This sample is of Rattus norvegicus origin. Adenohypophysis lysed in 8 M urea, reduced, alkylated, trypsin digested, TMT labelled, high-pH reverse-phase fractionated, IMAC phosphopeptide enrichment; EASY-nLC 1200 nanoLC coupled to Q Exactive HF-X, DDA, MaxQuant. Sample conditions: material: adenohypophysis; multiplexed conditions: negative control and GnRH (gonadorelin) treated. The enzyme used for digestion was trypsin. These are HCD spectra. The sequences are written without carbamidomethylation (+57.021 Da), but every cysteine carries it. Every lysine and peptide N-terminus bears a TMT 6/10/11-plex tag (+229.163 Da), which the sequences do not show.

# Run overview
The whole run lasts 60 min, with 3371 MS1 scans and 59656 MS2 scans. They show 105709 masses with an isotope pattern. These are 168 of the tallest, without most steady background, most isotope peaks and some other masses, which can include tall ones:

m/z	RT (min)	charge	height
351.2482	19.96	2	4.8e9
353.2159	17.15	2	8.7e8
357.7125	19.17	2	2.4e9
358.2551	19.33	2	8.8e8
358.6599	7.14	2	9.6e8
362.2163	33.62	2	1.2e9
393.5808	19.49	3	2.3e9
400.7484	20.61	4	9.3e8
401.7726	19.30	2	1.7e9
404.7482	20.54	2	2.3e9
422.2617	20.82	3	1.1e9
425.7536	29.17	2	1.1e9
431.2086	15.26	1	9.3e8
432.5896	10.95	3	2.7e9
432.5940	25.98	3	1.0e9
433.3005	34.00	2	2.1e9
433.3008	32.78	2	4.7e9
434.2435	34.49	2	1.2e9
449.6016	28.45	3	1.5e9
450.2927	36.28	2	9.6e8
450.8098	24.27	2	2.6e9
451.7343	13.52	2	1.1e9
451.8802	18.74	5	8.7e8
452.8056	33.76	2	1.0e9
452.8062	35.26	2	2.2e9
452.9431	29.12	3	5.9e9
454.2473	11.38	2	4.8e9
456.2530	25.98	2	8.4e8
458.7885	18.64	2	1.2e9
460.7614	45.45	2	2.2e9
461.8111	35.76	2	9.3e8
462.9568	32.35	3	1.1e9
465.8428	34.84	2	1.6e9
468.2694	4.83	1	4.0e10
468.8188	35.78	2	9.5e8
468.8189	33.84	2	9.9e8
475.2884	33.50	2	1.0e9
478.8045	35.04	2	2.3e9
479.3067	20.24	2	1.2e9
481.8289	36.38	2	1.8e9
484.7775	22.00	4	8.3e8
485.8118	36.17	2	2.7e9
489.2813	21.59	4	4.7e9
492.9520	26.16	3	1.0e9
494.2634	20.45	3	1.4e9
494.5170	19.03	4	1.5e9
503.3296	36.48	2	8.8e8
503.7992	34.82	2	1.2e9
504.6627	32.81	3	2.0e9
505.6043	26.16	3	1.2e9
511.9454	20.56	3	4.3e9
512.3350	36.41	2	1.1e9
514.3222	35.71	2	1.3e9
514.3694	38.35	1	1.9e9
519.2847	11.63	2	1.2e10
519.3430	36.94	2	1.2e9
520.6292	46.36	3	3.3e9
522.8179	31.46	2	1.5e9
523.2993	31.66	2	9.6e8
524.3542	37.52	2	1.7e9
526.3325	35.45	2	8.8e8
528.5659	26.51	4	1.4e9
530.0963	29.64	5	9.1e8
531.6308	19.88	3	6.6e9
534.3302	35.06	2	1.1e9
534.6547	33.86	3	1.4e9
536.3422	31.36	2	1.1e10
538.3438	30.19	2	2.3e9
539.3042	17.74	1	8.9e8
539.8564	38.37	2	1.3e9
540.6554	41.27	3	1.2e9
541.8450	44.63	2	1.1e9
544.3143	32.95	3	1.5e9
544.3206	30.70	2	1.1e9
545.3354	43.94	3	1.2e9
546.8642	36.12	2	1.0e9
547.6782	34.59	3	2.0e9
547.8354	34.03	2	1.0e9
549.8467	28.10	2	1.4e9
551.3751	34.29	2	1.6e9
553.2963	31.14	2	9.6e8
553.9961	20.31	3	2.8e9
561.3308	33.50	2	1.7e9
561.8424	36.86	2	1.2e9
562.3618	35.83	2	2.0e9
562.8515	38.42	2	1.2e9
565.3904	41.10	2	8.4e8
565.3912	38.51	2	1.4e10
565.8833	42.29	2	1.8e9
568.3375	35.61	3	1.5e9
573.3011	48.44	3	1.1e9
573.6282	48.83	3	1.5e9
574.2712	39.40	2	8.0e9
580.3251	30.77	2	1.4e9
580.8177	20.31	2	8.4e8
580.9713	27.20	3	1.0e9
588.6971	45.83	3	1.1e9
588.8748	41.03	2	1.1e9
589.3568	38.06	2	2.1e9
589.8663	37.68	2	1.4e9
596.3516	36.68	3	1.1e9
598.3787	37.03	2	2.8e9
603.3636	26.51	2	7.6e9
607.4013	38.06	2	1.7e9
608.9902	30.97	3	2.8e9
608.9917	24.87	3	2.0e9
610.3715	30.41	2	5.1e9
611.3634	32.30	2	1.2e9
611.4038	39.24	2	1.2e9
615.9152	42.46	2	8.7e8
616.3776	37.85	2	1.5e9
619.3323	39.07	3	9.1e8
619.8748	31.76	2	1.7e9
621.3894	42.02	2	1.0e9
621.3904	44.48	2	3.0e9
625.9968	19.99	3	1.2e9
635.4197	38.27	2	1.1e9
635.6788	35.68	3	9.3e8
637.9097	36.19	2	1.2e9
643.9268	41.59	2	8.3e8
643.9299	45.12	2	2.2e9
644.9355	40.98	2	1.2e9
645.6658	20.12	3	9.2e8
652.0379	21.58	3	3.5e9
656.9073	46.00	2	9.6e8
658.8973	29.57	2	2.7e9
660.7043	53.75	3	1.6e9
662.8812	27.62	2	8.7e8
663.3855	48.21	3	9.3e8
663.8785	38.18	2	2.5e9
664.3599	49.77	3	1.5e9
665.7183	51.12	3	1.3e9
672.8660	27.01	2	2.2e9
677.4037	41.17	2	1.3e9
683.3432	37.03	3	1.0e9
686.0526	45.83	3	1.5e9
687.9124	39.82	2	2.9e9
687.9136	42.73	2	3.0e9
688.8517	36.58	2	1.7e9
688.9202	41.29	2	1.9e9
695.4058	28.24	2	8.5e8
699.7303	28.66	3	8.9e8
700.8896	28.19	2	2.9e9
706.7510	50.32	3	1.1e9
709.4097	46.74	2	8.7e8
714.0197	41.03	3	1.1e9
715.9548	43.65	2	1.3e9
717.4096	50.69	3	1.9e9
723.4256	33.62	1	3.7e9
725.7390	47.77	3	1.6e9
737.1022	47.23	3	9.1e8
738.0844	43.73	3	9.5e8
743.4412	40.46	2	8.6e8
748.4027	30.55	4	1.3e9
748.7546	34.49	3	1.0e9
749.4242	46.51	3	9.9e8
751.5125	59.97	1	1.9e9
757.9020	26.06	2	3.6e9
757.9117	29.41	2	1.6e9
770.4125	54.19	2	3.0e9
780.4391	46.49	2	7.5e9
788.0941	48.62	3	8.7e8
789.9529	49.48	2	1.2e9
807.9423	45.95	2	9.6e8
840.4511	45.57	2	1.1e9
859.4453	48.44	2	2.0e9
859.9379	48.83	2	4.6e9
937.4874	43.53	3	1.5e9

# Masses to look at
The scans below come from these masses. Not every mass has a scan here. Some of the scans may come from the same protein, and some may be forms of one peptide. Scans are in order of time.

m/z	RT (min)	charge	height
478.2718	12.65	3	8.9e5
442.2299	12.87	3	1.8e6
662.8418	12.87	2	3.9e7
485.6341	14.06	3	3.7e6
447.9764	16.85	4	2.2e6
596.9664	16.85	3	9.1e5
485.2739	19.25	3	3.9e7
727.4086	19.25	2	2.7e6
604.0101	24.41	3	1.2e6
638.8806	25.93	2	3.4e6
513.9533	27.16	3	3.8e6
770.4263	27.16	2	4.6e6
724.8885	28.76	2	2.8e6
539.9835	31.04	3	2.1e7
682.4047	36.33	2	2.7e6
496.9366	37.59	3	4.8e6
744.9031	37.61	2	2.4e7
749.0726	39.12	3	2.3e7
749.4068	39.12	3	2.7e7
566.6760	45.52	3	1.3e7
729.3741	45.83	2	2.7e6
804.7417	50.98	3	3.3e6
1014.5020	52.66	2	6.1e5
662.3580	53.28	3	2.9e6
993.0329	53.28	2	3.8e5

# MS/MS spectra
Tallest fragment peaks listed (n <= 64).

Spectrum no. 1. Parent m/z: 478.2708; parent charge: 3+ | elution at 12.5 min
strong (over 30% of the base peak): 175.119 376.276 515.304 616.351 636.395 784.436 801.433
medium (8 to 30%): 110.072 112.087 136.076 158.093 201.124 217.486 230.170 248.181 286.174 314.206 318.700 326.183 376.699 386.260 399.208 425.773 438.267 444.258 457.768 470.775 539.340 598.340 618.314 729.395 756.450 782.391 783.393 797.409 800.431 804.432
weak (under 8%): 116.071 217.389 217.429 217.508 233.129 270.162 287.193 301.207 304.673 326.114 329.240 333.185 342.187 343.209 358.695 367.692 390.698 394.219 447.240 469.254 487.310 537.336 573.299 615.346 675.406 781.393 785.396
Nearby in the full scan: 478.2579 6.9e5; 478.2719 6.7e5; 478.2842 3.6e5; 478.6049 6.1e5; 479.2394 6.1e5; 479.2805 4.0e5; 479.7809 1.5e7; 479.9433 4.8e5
Peak labels:
immonium H: 110.072
immonium Y: 136.076
cleaved tag: 230.170
b3^2: 270.162
b1: 301.207
b4-H2O^2: 304.673
y3^2: 318.700
b5-H2O^2: 333.185
b5^2: 342.187
y1: 376.276
b6-NH3^2: 390.698
b6^2: 399.208
b2: 438.267
y2: 539.340
y3: 636.395
b6: 797.409
Peptide call: AHTSGNPYK (confident)
Protein: Zinc finger protein 667 (Znf667, Q5MYW4)

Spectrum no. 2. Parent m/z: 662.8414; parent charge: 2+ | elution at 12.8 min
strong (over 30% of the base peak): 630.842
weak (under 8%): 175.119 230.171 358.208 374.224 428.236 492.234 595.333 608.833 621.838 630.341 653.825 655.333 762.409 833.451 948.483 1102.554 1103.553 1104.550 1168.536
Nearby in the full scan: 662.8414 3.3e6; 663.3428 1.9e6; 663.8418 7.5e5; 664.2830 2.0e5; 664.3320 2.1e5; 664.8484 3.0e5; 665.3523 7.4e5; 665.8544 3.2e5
Peak labels:
y1: 175.119
cleaved tag: 230.171
y3-NH3: 358.208
b2-CH4SO: 428.236
b2: 492.234
precursor-CH4SO^2: 630.842
y8: 762.409
y9: 833.451
y10: 948.483
Peptide call: M[+15.9949]DASASAATVR (fairly confident)
Protein: Aflatoxin B1 aldehyde reductase member 2 (Akr7a2, Q8CG45)

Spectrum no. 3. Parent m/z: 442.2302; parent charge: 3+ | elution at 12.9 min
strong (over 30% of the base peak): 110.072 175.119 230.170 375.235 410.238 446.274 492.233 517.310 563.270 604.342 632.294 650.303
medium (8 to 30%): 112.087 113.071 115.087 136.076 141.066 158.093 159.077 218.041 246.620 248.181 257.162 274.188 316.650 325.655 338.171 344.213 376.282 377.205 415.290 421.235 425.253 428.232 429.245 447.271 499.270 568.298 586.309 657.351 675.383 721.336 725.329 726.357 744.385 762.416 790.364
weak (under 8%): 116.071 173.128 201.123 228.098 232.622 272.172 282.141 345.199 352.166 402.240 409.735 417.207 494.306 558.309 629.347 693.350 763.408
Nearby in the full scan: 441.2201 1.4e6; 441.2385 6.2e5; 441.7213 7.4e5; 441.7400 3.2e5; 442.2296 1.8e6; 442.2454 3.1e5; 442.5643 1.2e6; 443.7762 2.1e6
The same neutral mass as scan 2, in a different charge state and at about the same time. Recurring here: that scan's b2, y1 and y8.
Peak labels:
immonium R-NH3: 112.087
int. AS-H2O: 141.066
y1-NH3: 158.093
int. AS: 159.077
int. TV-CO: 173.128
y1: 175.119
int. TV: 201.123
cleaved tag: 230.170
y2-NH3: 257.162
y2: 274.188
y3: 375.235
b1: 377.205
b2-CH4SO: 428.232
y4-NH3: 429.245
y4: 446.274
b2: 492.233
b3-CH4SO: 499.270
y5: 517.310
b3: 563.270
b4-CH4SO: 586.309
y6: 604.342
b4-H2O: 632.294
b4: 650.303
y7: 675.383
b5: 721.336
y8: 762.416
b6-H2O: 790.364
Peptide call: M[+15.9949]DASASAATVR (confident)
Protein: Aflatoxin B1 aldehyde reductase member 2 (Akr7a2, Q8CG45)

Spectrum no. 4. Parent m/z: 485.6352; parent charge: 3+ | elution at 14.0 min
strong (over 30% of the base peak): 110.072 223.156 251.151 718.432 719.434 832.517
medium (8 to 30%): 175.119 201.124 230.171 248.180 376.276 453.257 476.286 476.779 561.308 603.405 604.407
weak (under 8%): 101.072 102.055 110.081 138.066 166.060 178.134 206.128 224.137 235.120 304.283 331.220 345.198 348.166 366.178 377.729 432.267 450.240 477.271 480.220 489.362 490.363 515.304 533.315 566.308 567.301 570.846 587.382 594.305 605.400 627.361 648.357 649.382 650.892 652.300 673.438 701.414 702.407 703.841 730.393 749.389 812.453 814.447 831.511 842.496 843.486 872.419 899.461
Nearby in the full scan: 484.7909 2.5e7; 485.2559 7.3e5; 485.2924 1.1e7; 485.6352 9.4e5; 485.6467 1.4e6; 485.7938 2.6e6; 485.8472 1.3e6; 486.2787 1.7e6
Peak labels: no ion series assigned
Peptide call: no reliable match

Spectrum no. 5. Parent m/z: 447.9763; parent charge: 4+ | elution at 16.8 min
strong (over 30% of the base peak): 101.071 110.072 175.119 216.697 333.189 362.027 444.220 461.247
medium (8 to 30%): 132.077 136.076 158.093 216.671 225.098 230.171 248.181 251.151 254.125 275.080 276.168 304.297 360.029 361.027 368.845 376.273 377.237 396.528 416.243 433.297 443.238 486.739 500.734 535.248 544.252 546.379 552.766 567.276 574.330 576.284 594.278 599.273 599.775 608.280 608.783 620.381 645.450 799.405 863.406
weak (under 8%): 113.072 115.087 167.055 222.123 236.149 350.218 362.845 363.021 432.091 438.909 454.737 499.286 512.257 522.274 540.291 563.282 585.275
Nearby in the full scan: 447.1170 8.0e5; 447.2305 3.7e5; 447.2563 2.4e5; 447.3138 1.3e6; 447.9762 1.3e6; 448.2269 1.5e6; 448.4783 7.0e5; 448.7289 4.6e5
Peak labels:
immonium Q: 101.071
immonium H: 110.072
immonium Y: 136.076
y1-NH3: 158.093
y1: 175.119
y4-H2O^2: 222.123
int. HS: 225.098
cleaved tag: 230.171
y2: 276.168
y3: 333.189
b1: 416.243
y4-H2O: 443.238
y4-NH3: 444.220
y8-H2O^2: 454.737
y4: 461.247
b2-CH4SO: 499.286
b5^2: 500.734
b6-H2O^2: 535.248
b6^2: 544.252
b2: 563.282
y5: 574.330
b7-H2O^2: 599.273
b7-NH3^2: 599.775
b7^2: 608.280
b7^2 iso1: 608.783
b4-CH4SO: 799.405
b4: 863.406
Peptide call: WM[+15.9949]YHHSQLQGTR (confident)
Protein: Aflatoxin B1 aldehyde reductase member 2 (Akr7a2, Q8CG45)

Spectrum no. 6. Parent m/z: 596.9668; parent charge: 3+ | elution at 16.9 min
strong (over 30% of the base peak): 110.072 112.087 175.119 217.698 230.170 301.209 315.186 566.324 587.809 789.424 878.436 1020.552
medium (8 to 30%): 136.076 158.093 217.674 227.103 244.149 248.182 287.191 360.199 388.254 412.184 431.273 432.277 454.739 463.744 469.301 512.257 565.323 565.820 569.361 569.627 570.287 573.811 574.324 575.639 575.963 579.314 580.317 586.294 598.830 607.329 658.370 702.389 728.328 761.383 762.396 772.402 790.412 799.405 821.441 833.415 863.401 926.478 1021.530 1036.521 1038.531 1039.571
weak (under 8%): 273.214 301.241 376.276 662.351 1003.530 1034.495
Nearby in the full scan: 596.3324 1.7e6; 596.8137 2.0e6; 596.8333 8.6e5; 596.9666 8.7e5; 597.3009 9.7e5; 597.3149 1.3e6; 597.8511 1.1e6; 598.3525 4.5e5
The same neutral mass as scan 5, in a different charge state and at about the same time. Shared peaks include that scan's b4, y1 and y5.
Peak labels:
immonium H: 110.072
immonium R-NH3: 112.087
immonium Y: 136.076
y1-NH3: 158.093
y1: 175.119
cleaved tag: 230.170
a1: 388.254
y8-H2O^2: 454.739
y8^2: 463.744
y5: 574.324
b3-CH4SO: 662.351
y6: 702.389
y7-NH3: 772.402
y7: 789.424
b4-CH4SO: 799.405
b4: 863.401
y8: 926.478
Peptide call: WM[+15.9949]YHHSQLQGTR (fairly confident)
Protein: Aflatoxin B1 aldehyde reductase member 2 (Akr7a2, Q8CG45)

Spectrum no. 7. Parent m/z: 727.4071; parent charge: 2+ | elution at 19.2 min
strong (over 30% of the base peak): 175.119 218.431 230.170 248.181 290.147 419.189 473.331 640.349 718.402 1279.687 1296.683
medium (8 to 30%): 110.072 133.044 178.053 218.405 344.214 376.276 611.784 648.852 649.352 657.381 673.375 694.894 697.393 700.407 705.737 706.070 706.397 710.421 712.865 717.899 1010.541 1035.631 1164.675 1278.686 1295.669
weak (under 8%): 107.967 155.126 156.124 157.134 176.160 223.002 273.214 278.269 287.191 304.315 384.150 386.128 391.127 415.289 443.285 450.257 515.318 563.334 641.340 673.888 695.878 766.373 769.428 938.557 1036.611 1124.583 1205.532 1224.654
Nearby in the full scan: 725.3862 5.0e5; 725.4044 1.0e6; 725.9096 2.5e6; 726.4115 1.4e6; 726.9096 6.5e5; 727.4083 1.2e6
Peak labels:
y1: 175.119
cleaved tag: 230.170
b1: 287.191
y2: 290.147
y3: 419.189
b2: 450.257
b3: 563.334
b7^2: 640.349
precursor-H2O^2: 718.402
b5: 1035.631
b6: 1164.675
b7: 1279.687
Peptide call: GYLKDEDR (fairly confident)
Protein: Long-chain-fatty-acid--CoA ligase 6 (Acsl6, P33124)

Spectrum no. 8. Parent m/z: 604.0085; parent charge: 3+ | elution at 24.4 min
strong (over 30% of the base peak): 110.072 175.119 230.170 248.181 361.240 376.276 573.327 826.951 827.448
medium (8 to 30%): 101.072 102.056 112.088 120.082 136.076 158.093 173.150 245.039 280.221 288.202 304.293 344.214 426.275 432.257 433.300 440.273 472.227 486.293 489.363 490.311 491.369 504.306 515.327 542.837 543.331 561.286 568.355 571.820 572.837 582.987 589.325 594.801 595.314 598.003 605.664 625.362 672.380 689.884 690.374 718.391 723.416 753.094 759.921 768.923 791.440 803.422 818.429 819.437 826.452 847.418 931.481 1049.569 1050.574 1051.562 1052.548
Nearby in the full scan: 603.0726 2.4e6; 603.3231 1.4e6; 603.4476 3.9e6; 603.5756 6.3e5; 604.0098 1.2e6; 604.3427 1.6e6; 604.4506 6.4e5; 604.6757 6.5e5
Peak labels:
immonium Q: 101.072
immonium E: 102.056
immonium R-NH3: 112.088
immonium Y: 136.076
y1-NH3: 158.093
y1: 175.119
cleaved tag: 230.170
y4: 432.257
b3^2: 440.273
b4^2: 504.306
precursor-H2O^3: 598.003
b6^2: 625.362
b7^2: 689.884
b8^2: 718.391
b9-H2O^2: 759.921
b9^2: 768.923
y7: 803.422
y8: 931.481
Peptide call: KYEQIEEGTVR (confident)
Protein: Obscurin-like protein 1 (Obsl1, D3ZZ80)

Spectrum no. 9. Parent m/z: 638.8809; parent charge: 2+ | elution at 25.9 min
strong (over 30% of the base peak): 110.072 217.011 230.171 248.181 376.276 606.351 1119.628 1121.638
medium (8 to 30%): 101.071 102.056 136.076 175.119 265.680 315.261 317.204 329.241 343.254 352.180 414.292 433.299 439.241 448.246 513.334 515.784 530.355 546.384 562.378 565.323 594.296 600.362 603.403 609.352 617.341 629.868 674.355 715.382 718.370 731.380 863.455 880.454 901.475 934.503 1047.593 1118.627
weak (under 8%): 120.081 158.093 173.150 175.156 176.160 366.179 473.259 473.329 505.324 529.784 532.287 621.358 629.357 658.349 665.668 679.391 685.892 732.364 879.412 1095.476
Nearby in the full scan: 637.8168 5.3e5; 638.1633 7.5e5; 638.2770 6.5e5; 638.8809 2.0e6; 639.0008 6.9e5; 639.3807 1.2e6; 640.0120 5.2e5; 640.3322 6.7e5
Peak labels:
immonium E: 102.056
cleaved tag: 230.171
a1: 315.261
b1: 343.254
y1: 376.276
b2: 414.292
y3: 562.378
b4: 600.362
precursor-H2O^2: 629.868
b5: 715.382
y6: 863.455
b7: 901.475
y7: 934.503
Peptide call: LAGEDSVK (confident)
Protein: Solute carrier family 43, member 3 (Slc43a3, A0ABK0LPJ3)

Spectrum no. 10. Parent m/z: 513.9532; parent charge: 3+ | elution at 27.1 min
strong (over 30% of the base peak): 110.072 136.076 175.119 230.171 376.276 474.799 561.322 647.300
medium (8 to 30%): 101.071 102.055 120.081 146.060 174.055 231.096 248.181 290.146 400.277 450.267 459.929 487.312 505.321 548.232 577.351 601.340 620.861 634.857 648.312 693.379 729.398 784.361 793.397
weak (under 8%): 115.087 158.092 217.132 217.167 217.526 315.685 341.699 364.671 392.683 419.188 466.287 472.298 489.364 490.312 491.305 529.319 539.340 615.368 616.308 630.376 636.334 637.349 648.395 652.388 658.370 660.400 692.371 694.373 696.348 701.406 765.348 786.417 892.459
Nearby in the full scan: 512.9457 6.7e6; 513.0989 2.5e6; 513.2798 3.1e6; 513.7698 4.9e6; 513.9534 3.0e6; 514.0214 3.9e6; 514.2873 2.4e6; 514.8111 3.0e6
Peak labels:
immonium Q: 101.071
immonium E: 102.055
immonium Y: 136.076
cleaved tag: 230.171
y1: 376.276
b2: 472.298
y3: 577.351
b3: 601.340
y4-H2O: 630.376
y4: 648.395
a4: 701.406
b4: 729.398
b5: 892.459
Peptide call: EIEQYASNK (fairly confident)
Protein: Ras-related protein Rab-30 (Rab30, A6I665)

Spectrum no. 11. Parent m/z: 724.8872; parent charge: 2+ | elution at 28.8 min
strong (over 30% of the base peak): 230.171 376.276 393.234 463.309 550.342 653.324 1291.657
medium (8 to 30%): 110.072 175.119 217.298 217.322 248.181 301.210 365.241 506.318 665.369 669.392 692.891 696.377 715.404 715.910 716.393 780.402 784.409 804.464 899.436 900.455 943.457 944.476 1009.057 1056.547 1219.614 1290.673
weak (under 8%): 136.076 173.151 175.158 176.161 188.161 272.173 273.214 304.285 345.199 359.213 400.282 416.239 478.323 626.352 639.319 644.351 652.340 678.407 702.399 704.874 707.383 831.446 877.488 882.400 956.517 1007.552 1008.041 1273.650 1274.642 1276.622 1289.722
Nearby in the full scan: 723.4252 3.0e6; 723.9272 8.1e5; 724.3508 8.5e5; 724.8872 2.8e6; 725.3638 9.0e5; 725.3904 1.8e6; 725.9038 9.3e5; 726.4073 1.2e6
Peak labels:
immonium Y: 136.076
cleaved tag: 230.171
a1: 365.241
y1: 376.276
b1: 393.234
y2: 463.309
a2: 478.323
b2: 506.318
y3: 550.342
y4: 665.369
y5: 780.402
b4: 784.409
b5: 899.436
y6: 943.457
y7: 1056.547
Peptide call: YIYDDSSK (confident)
Protein: Receptor-type tyrosine-protein phosphatase C (Ptprc, P04157)

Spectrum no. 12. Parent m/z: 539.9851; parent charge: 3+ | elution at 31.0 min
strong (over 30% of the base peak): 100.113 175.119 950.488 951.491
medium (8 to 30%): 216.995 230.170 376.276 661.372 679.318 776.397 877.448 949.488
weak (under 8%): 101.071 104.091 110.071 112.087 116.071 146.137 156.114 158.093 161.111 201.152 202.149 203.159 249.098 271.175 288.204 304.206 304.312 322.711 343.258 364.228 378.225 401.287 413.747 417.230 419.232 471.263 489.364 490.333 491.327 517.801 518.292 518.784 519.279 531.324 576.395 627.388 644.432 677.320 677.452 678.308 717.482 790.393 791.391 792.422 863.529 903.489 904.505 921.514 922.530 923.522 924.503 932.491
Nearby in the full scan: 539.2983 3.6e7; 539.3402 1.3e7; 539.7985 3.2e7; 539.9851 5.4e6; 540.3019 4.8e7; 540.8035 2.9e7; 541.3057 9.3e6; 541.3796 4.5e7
Peak labels:
immonium Q: 101.071
immonium H: 110.071
cleaved tag: 230.170
b1: 343.258
y1: 376.276
b4^2: 378.225
b5^2: 413.747
b6^2: 471.263
y2: 489.364
b2: 490.333
y3: 576.395
b3: 627.388
y4: 677.452
y6: 863.529
b6-NH3: 924.503
Peptide call: IFHQADTSLK (fairly confident)
Protein: Long-chain-fatty-acid--CoA ligase 6 (Acsl6, P33124)

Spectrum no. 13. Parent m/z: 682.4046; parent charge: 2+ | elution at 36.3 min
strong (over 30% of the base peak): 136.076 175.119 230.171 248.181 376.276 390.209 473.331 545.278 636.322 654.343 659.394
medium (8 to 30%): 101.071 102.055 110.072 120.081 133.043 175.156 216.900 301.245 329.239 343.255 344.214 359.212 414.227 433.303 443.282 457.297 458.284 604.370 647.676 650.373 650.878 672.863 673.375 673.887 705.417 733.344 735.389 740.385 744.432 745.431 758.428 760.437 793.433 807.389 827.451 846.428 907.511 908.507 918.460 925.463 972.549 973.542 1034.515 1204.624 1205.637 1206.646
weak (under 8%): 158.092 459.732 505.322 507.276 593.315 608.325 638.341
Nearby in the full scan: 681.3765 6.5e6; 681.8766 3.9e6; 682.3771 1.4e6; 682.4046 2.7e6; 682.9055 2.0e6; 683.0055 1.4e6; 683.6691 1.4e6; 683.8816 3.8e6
Peak labels:
immonium F: 120.081
cleaved tag: 230.171
b1: 344.214
y1: 376.276
y2: 433.303
b2: 457.297
b3: 604.370
y4: 659.394
precursor-NH3^2: 673.887
b4: 705.417
y5: 760.437
y6: 907.511
y6 iso1: 908.507
Peptide call: NLFTPQ[+0.9840]GK (confident)
Protein: Mitochondrial carnitine/acylcarnitine carrier protein (Slc25a20, P97521)

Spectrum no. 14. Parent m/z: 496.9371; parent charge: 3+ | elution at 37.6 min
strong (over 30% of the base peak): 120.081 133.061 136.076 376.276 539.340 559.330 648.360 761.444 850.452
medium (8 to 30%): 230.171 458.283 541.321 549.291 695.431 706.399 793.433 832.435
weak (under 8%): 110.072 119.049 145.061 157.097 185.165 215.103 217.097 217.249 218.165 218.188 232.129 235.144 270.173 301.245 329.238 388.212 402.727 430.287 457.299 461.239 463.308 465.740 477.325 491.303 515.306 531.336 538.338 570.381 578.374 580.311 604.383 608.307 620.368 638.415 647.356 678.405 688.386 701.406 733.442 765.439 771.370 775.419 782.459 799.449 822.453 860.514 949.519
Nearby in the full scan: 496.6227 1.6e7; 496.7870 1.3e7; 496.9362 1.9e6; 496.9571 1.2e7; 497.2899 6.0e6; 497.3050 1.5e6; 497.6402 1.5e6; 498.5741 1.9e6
Peak labels:
immonium F: 120.081
immonium Y: 136.076
cleaved tag: 230.171
y1: 376.276
b2: 461.239
y2: 491.303
a3: 580.311
y3: 604.383
b3: 608.307
y4-NH3: 701.406
b4: 771.370
Peptide call: ACFYNLDK (confident)
Protein: Splicing factor 45 (Rbm17, Q6AY02)
Likely interfering peptide: VETFSGVYK (3+, m/z 496.62): b2 458.283, y2 539.340, b3 559.330, y4 695.431, b4 706.399, y5 782.459, b5 793.433, b6 850.452, b7 949.519

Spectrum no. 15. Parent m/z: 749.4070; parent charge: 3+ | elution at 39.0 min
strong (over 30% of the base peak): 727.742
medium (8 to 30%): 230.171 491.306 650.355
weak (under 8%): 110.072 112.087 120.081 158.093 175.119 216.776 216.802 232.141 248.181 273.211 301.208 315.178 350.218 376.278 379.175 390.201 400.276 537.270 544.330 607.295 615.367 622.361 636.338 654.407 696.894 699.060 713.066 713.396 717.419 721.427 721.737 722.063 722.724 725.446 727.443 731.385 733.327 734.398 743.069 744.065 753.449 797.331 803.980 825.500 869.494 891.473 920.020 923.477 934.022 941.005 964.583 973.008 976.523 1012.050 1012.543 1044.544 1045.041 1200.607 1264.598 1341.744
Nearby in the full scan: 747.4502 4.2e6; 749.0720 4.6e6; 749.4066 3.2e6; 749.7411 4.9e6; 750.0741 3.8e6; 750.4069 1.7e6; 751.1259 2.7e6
Peak labels:
immonium R-NH3: 112.087
y1-NH3: 158.093
y1: 175.119
cleaved tag: 230.171
y2: 232.141
a1: 273.211
b1: 301.208
y3-CH4SO: 315.178
y3: 379.175
b2: 400.276
b8^2: 491.306
b4: 544.330
b5: 615.367
precursor-CH4SO^3: 727.742
y7-CH4SO: 733.327
precursor-H2O^3: 743.069
b14^2: 753.449
y7: 797.331
b15^2: 803.980
b7: 825.500
b16^2: 869.494
y18-CH4SO^2: 891.473
y18^2: 923.477
b17^2: 934.022
y19-CH4SO^2: 941.005
b8-NH3: 964.583
y19^2: 973.008
y12-CH4SO: 1200.607
y12: 1264.598
Peptide call: AVSGAPLRPGTVLGTMEM[+15.9949]GR via the M+1 peak (confident)
Protein: Aflatoxin B1 aldehyde reductase member 2 (Akr7a2, Q8CG45)

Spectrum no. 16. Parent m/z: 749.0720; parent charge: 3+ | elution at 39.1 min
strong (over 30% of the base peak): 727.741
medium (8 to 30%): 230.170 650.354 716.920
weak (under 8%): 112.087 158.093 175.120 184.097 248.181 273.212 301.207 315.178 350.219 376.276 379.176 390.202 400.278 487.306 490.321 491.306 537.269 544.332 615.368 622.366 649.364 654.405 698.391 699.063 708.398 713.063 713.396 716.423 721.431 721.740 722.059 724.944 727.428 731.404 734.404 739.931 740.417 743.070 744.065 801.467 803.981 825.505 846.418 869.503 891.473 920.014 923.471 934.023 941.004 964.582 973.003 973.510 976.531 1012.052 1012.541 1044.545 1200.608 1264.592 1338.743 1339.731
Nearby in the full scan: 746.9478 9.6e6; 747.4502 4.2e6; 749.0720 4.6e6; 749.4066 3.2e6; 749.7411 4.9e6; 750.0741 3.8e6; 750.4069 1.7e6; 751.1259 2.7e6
Peak labels:
immonium R-NH3: 112.087
y1-NH3: 158.093
y1: 175.120
cleaved tag: 230.170
a1: 273.212
b1: 301.207
y3-CH4SO: 315.178
y3: 379.176
b2: 400.278
b3: 487.306
b8^2: 491.306
b4: 544.332
b5: 615.368
b13-NH3^2: 716.423
b13^2: 724.944
precursor-CH4SO^3: 727.741
precursor-H2O^3: 743.070
b15^2: 803.981
b7: 825.505
y8-CH4SO: 846.418
b16^2: 869.503
y18-CH4SO^2: 891.473
y18^2: 923.471
b17^2: 934.023
y19-CH4SO^2: 941.004
b8-NH3: 964.582
y19^2: 973.003
y19^2 iso1: 973.510
y12-CH4SO: 1200.608
y12: 1264.592
Peptide call: AVSGAPLRPGTVLGTMEM[+15.9949]GR (confident)
Protein: Aflatoxin B1 aldehyde reductase member 2 (Akr7a2, Q8CG45)

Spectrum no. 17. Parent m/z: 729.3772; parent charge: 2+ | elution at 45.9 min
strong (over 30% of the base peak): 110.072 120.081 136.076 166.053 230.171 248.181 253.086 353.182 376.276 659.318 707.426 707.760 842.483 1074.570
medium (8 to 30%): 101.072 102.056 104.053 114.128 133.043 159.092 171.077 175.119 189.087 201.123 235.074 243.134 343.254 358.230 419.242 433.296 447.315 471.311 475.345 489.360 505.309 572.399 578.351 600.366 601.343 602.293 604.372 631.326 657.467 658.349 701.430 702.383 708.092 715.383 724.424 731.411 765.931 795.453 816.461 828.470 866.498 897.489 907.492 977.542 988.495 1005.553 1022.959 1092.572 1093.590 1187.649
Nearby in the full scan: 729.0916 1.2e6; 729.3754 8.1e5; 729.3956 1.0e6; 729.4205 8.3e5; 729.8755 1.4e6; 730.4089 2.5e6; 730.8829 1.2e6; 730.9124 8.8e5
Peak labels:
immonium Q: 101.072
immonium E: 102.056
immonium M: 104.053
immonium Y: 136.076
y1: 166.053
y2-CH4SO: 189.087
cleaved tag: 230.171
y2-H2O: 235.074
y2: 253.086
b1: 358.230
b2: 471.311
b3: 600.366
b5: 842.483
b6: 1005.553
b7-H2O: 1074.570
b7: 1092.572
b8-H2O: 1187.649
Peptide call: QIEELYSISM[+15.9949] (confident)
Protein: Long-chain-fatty-acid--CoA ligase 6 (Acsl6, P33124)

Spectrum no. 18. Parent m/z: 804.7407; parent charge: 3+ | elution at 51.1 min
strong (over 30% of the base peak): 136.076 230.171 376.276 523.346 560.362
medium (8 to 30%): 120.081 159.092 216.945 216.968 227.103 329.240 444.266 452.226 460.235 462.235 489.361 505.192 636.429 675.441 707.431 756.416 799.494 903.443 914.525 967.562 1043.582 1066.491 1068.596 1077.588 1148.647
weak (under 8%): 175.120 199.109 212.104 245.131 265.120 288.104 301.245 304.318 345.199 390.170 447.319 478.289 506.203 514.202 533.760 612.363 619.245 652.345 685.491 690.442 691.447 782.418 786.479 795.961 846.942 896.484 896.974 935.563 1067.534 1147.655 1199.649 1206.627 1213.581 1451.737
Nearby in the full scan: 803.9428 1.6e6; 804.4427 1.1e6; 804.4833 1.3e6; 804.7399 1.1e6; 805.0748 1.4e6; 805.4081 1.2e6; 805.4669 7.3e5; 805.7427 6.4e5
Peak labels:
immonium F: 120.081
immonium Y: 136.076
immonium W: 159.092
cleaved tag: 230.171
b1: 345.199
y1: 376.276
b2: 444.266
y2: 489.361
b4: 612.363
y3: 675.441
b6: 756.416
y4-H2O: 786.479
b7: 903.443
y6: 1068.596
y7: 1199.649
b9: 1213.581
Peptide call: DVPASGM[+15.9949]YFMTYEWLK (confident)
Protein: Mitochondrial carnitine/acylcarnitine carrier protein (Slc25a20, P97521)

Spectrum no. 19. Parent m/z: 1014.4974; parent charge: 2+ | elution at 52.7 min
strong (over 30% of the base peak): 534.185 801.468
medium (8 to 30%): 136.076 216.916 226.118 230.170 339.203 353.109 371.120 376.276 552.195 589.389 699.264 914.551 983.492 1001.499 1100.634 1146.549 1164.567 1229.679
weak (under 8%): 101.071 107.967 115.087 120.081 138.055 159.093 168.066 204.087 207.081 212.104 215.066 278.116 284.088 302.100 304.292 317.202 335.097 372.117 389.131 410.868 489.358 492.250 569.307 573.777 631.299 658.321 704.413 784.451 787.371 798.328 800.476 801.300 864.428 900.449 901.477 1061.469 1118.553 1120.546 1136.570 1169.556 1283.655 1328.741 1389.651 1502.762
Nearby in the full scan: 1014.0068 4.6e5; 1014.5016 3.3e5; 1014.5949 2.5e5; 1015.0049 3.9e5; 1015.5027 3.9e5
Peak labels:
immonium Q: 101.071
immonium F: 120.081
immonium Y: 136.076
y2: 207.081
cleaved tag: 230.170
y3: 278.116
b1: 317.202
b4: 658.321
b5: 787.371
y8: 864.428
b6: 900.449
b7-H2O: 983.492
b7: 1001.499
a8: 1136.570
b8-H2O: 1146.549
b8: 1164.567
b10: 1389.651
b11: 1502.762
Peptide call: SPEDELTYPQLFTAGM (confident)
Protein: Mitochondrial carnitine/acylcarnitine carrier protein (Slc25a20, P97521)

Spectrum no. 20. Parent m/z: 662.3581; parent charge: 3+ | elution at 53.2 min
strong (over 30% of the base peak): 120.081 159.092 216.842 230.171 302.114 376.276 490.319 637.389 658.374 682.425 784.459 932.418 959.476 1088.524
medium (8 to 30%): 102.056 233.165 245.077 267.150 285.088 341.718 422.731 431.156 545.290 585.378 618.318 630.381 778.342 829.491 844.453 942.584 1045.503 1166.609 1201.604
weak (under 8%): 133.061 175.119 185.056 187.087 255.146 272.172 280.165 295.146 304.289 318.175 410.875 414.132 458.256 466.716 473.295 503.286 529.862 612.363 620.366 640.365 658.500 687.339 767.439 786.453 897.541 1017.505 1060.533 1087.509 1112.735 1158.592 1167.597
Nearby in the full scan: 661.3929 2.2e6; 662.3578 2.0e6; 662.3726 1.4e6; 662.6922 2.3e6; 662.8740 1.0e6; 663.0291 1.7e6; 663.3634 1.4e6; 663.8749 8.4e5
Peak labels:
immonium E: 102.056
immonium F: 120.081
immonium W: 159.092
cleaved tag: 230.171
int. DE: 245.077
int. FF-CO: 267.150
int. FF: 295.146
int. WD: 302.114
y1: 376.276
int. WDE: 431.156
b2: 458.256
y2-NH3: 473.295
y2: 490.319
b3: 545.290
y3-NH3: 620.366
a4: 630.381
y3: 637.389
b4-H2O: 640.365
b4: 658.374
y4: 784.459
b5: 844.453
y5: 897.541
b6: 959.476
a7: 1060.533
b7: 1088.524
b8: 1201.604
Peptide call: NNSIWDELFFNK (confident)
Protein: Long-chain-fatty-acid--CoA ligase 6 (Acsl6, P33124)

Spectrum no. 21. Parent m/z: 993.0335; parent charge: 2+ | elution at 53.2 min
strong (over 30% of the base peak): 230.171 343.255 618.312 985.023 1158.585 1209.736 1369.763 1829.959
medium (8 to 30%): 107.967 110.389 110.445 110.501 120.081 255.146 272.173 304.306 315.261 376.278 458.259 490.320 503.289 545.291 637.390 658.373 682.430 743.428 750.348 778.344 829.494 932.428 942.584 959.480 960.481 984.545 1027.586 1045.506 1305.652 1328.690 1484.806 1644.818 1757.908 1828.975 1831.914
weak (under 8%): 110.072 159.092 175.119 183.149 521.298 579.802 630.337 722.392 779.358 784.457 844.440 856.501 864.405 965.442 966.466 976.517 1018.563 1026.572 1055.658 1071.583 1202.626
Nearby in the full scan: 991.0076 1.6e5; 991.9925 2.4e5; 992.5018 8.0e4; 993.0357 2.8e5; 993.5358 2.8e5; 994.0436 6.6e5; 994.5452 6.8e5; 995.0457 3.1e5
The same neutral mass as scan 20, in a different charge state and at about the same time. Recurring here: scan 20's b3, b4, b5, b6, y1, y2, y3 and y4.
Peak labels:
immonium F: 120.081
immonium W: 159.092
cleaved tag: 230.171
y1: 376.278
b2: 458.259
y2: 490.320
b3: 545.291
y3: 637.390
b4: 658.373
y4: 784.457
b5: 844.440
b6: 959.480
b6 iso1: 960.481
y6: 1026.572
Peptide call: NNSIWDELFFNK (fairly confident)
Protein: Long-chain-fatty-acid--CoA ligase 6 (Acsl6, P33124)

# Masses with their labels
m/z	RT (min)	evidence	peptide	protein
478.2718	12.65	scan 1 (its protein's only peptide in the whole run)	AHTSGNPYK	Znf667 (rests on one peptide)
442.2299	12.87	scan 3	M[+15.9949]DASASAATVR	Akr7a2
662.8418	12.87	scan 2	M[+15.9949]DASASAATVR	Akr7a2
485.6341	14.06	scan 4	unassigned	-
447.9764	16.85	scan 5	WM[+15.9949]YHHSQLQGTR	Akr7a2
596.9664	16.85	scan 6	WM[+15.9949]YHHSQLQGTR	Akr7a2
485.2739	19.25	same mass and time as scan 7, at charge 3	GYLKDEDR	Acsl6
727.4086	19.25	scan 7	GYLKDEDR	Acsl6
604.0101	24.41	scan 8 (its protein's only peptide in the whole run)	KYEQIEEGTVR	Obsl1 (rests on one peptide)
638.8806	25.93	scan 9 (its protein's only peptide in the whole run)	LAGEDSVK	Slc43a3 (rests on one peptide)
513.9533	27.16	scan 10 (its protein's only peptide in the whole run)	EIEQYASNK	Rab30 (rests on one peptide)
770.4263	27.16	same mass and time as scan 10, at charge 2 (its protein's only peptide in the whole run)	EIEQYASNK	Rab30 (rests on one peptide)
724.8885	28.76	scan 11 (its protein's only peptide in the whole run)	YIYDDSSK	Ptprc (rests on one peptide)
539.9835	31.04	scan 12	IFHQADTSLK	Acsl6
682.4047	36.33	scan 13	NLFTPQ[+0.9840]GK	Slc25a20
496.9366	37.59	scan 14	ACFYNLDK	Rbm17
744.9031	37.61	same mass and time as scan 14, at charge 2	ACFYNLDK	Rbm17
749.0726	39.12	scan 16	AVSGAPLRPGTVLGTMEM[+15.9949]GR	Akr7a2
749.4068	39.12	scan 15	AVSGAPLRPGTVLGTMEM[+15.9949]GR via the M+1 peak	Akr7a2
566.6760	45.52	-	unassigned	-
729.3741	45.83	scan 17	QIEELYSISM[+15.9949]	Acsl6
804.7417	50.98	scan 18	DVPASGM[+15.9949]YFMTYEWLK	Slc25a20
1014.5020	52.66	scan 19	SPEDELTYPQLFTAGM	Slc25a20
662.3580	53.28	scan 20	NNSIWDELFFNK	Acsl6
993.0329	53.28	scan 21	NNSIWDELFFNK	Acsl6

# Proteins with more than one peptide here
- Scans 2, 3, 5, 6, 15 and 16: 3 peptides of Aflatoxin B1 aldehyde reductase member 2 (Akr7a2, Q8CG45). These scans cover residues 38-57, 59-69 and 306-317 of its 367 residues.
- Scans 7, 12, 17, 20 and 21: 4 peptides of Long-chain-fatty-acid--CoA ligase 6 (Acsl6, P33124). These scans cover residues 377-386, 408-419, 518-525 and 688-697 of its 697 residues.
- Scans 13, 18 and 19: 3 peptides of Mitochondrial carnitine/acylcarnitine carrier protein (Slc25a20, P97521). These scans cover residues 103-118 and 179-202 of its 301 residues.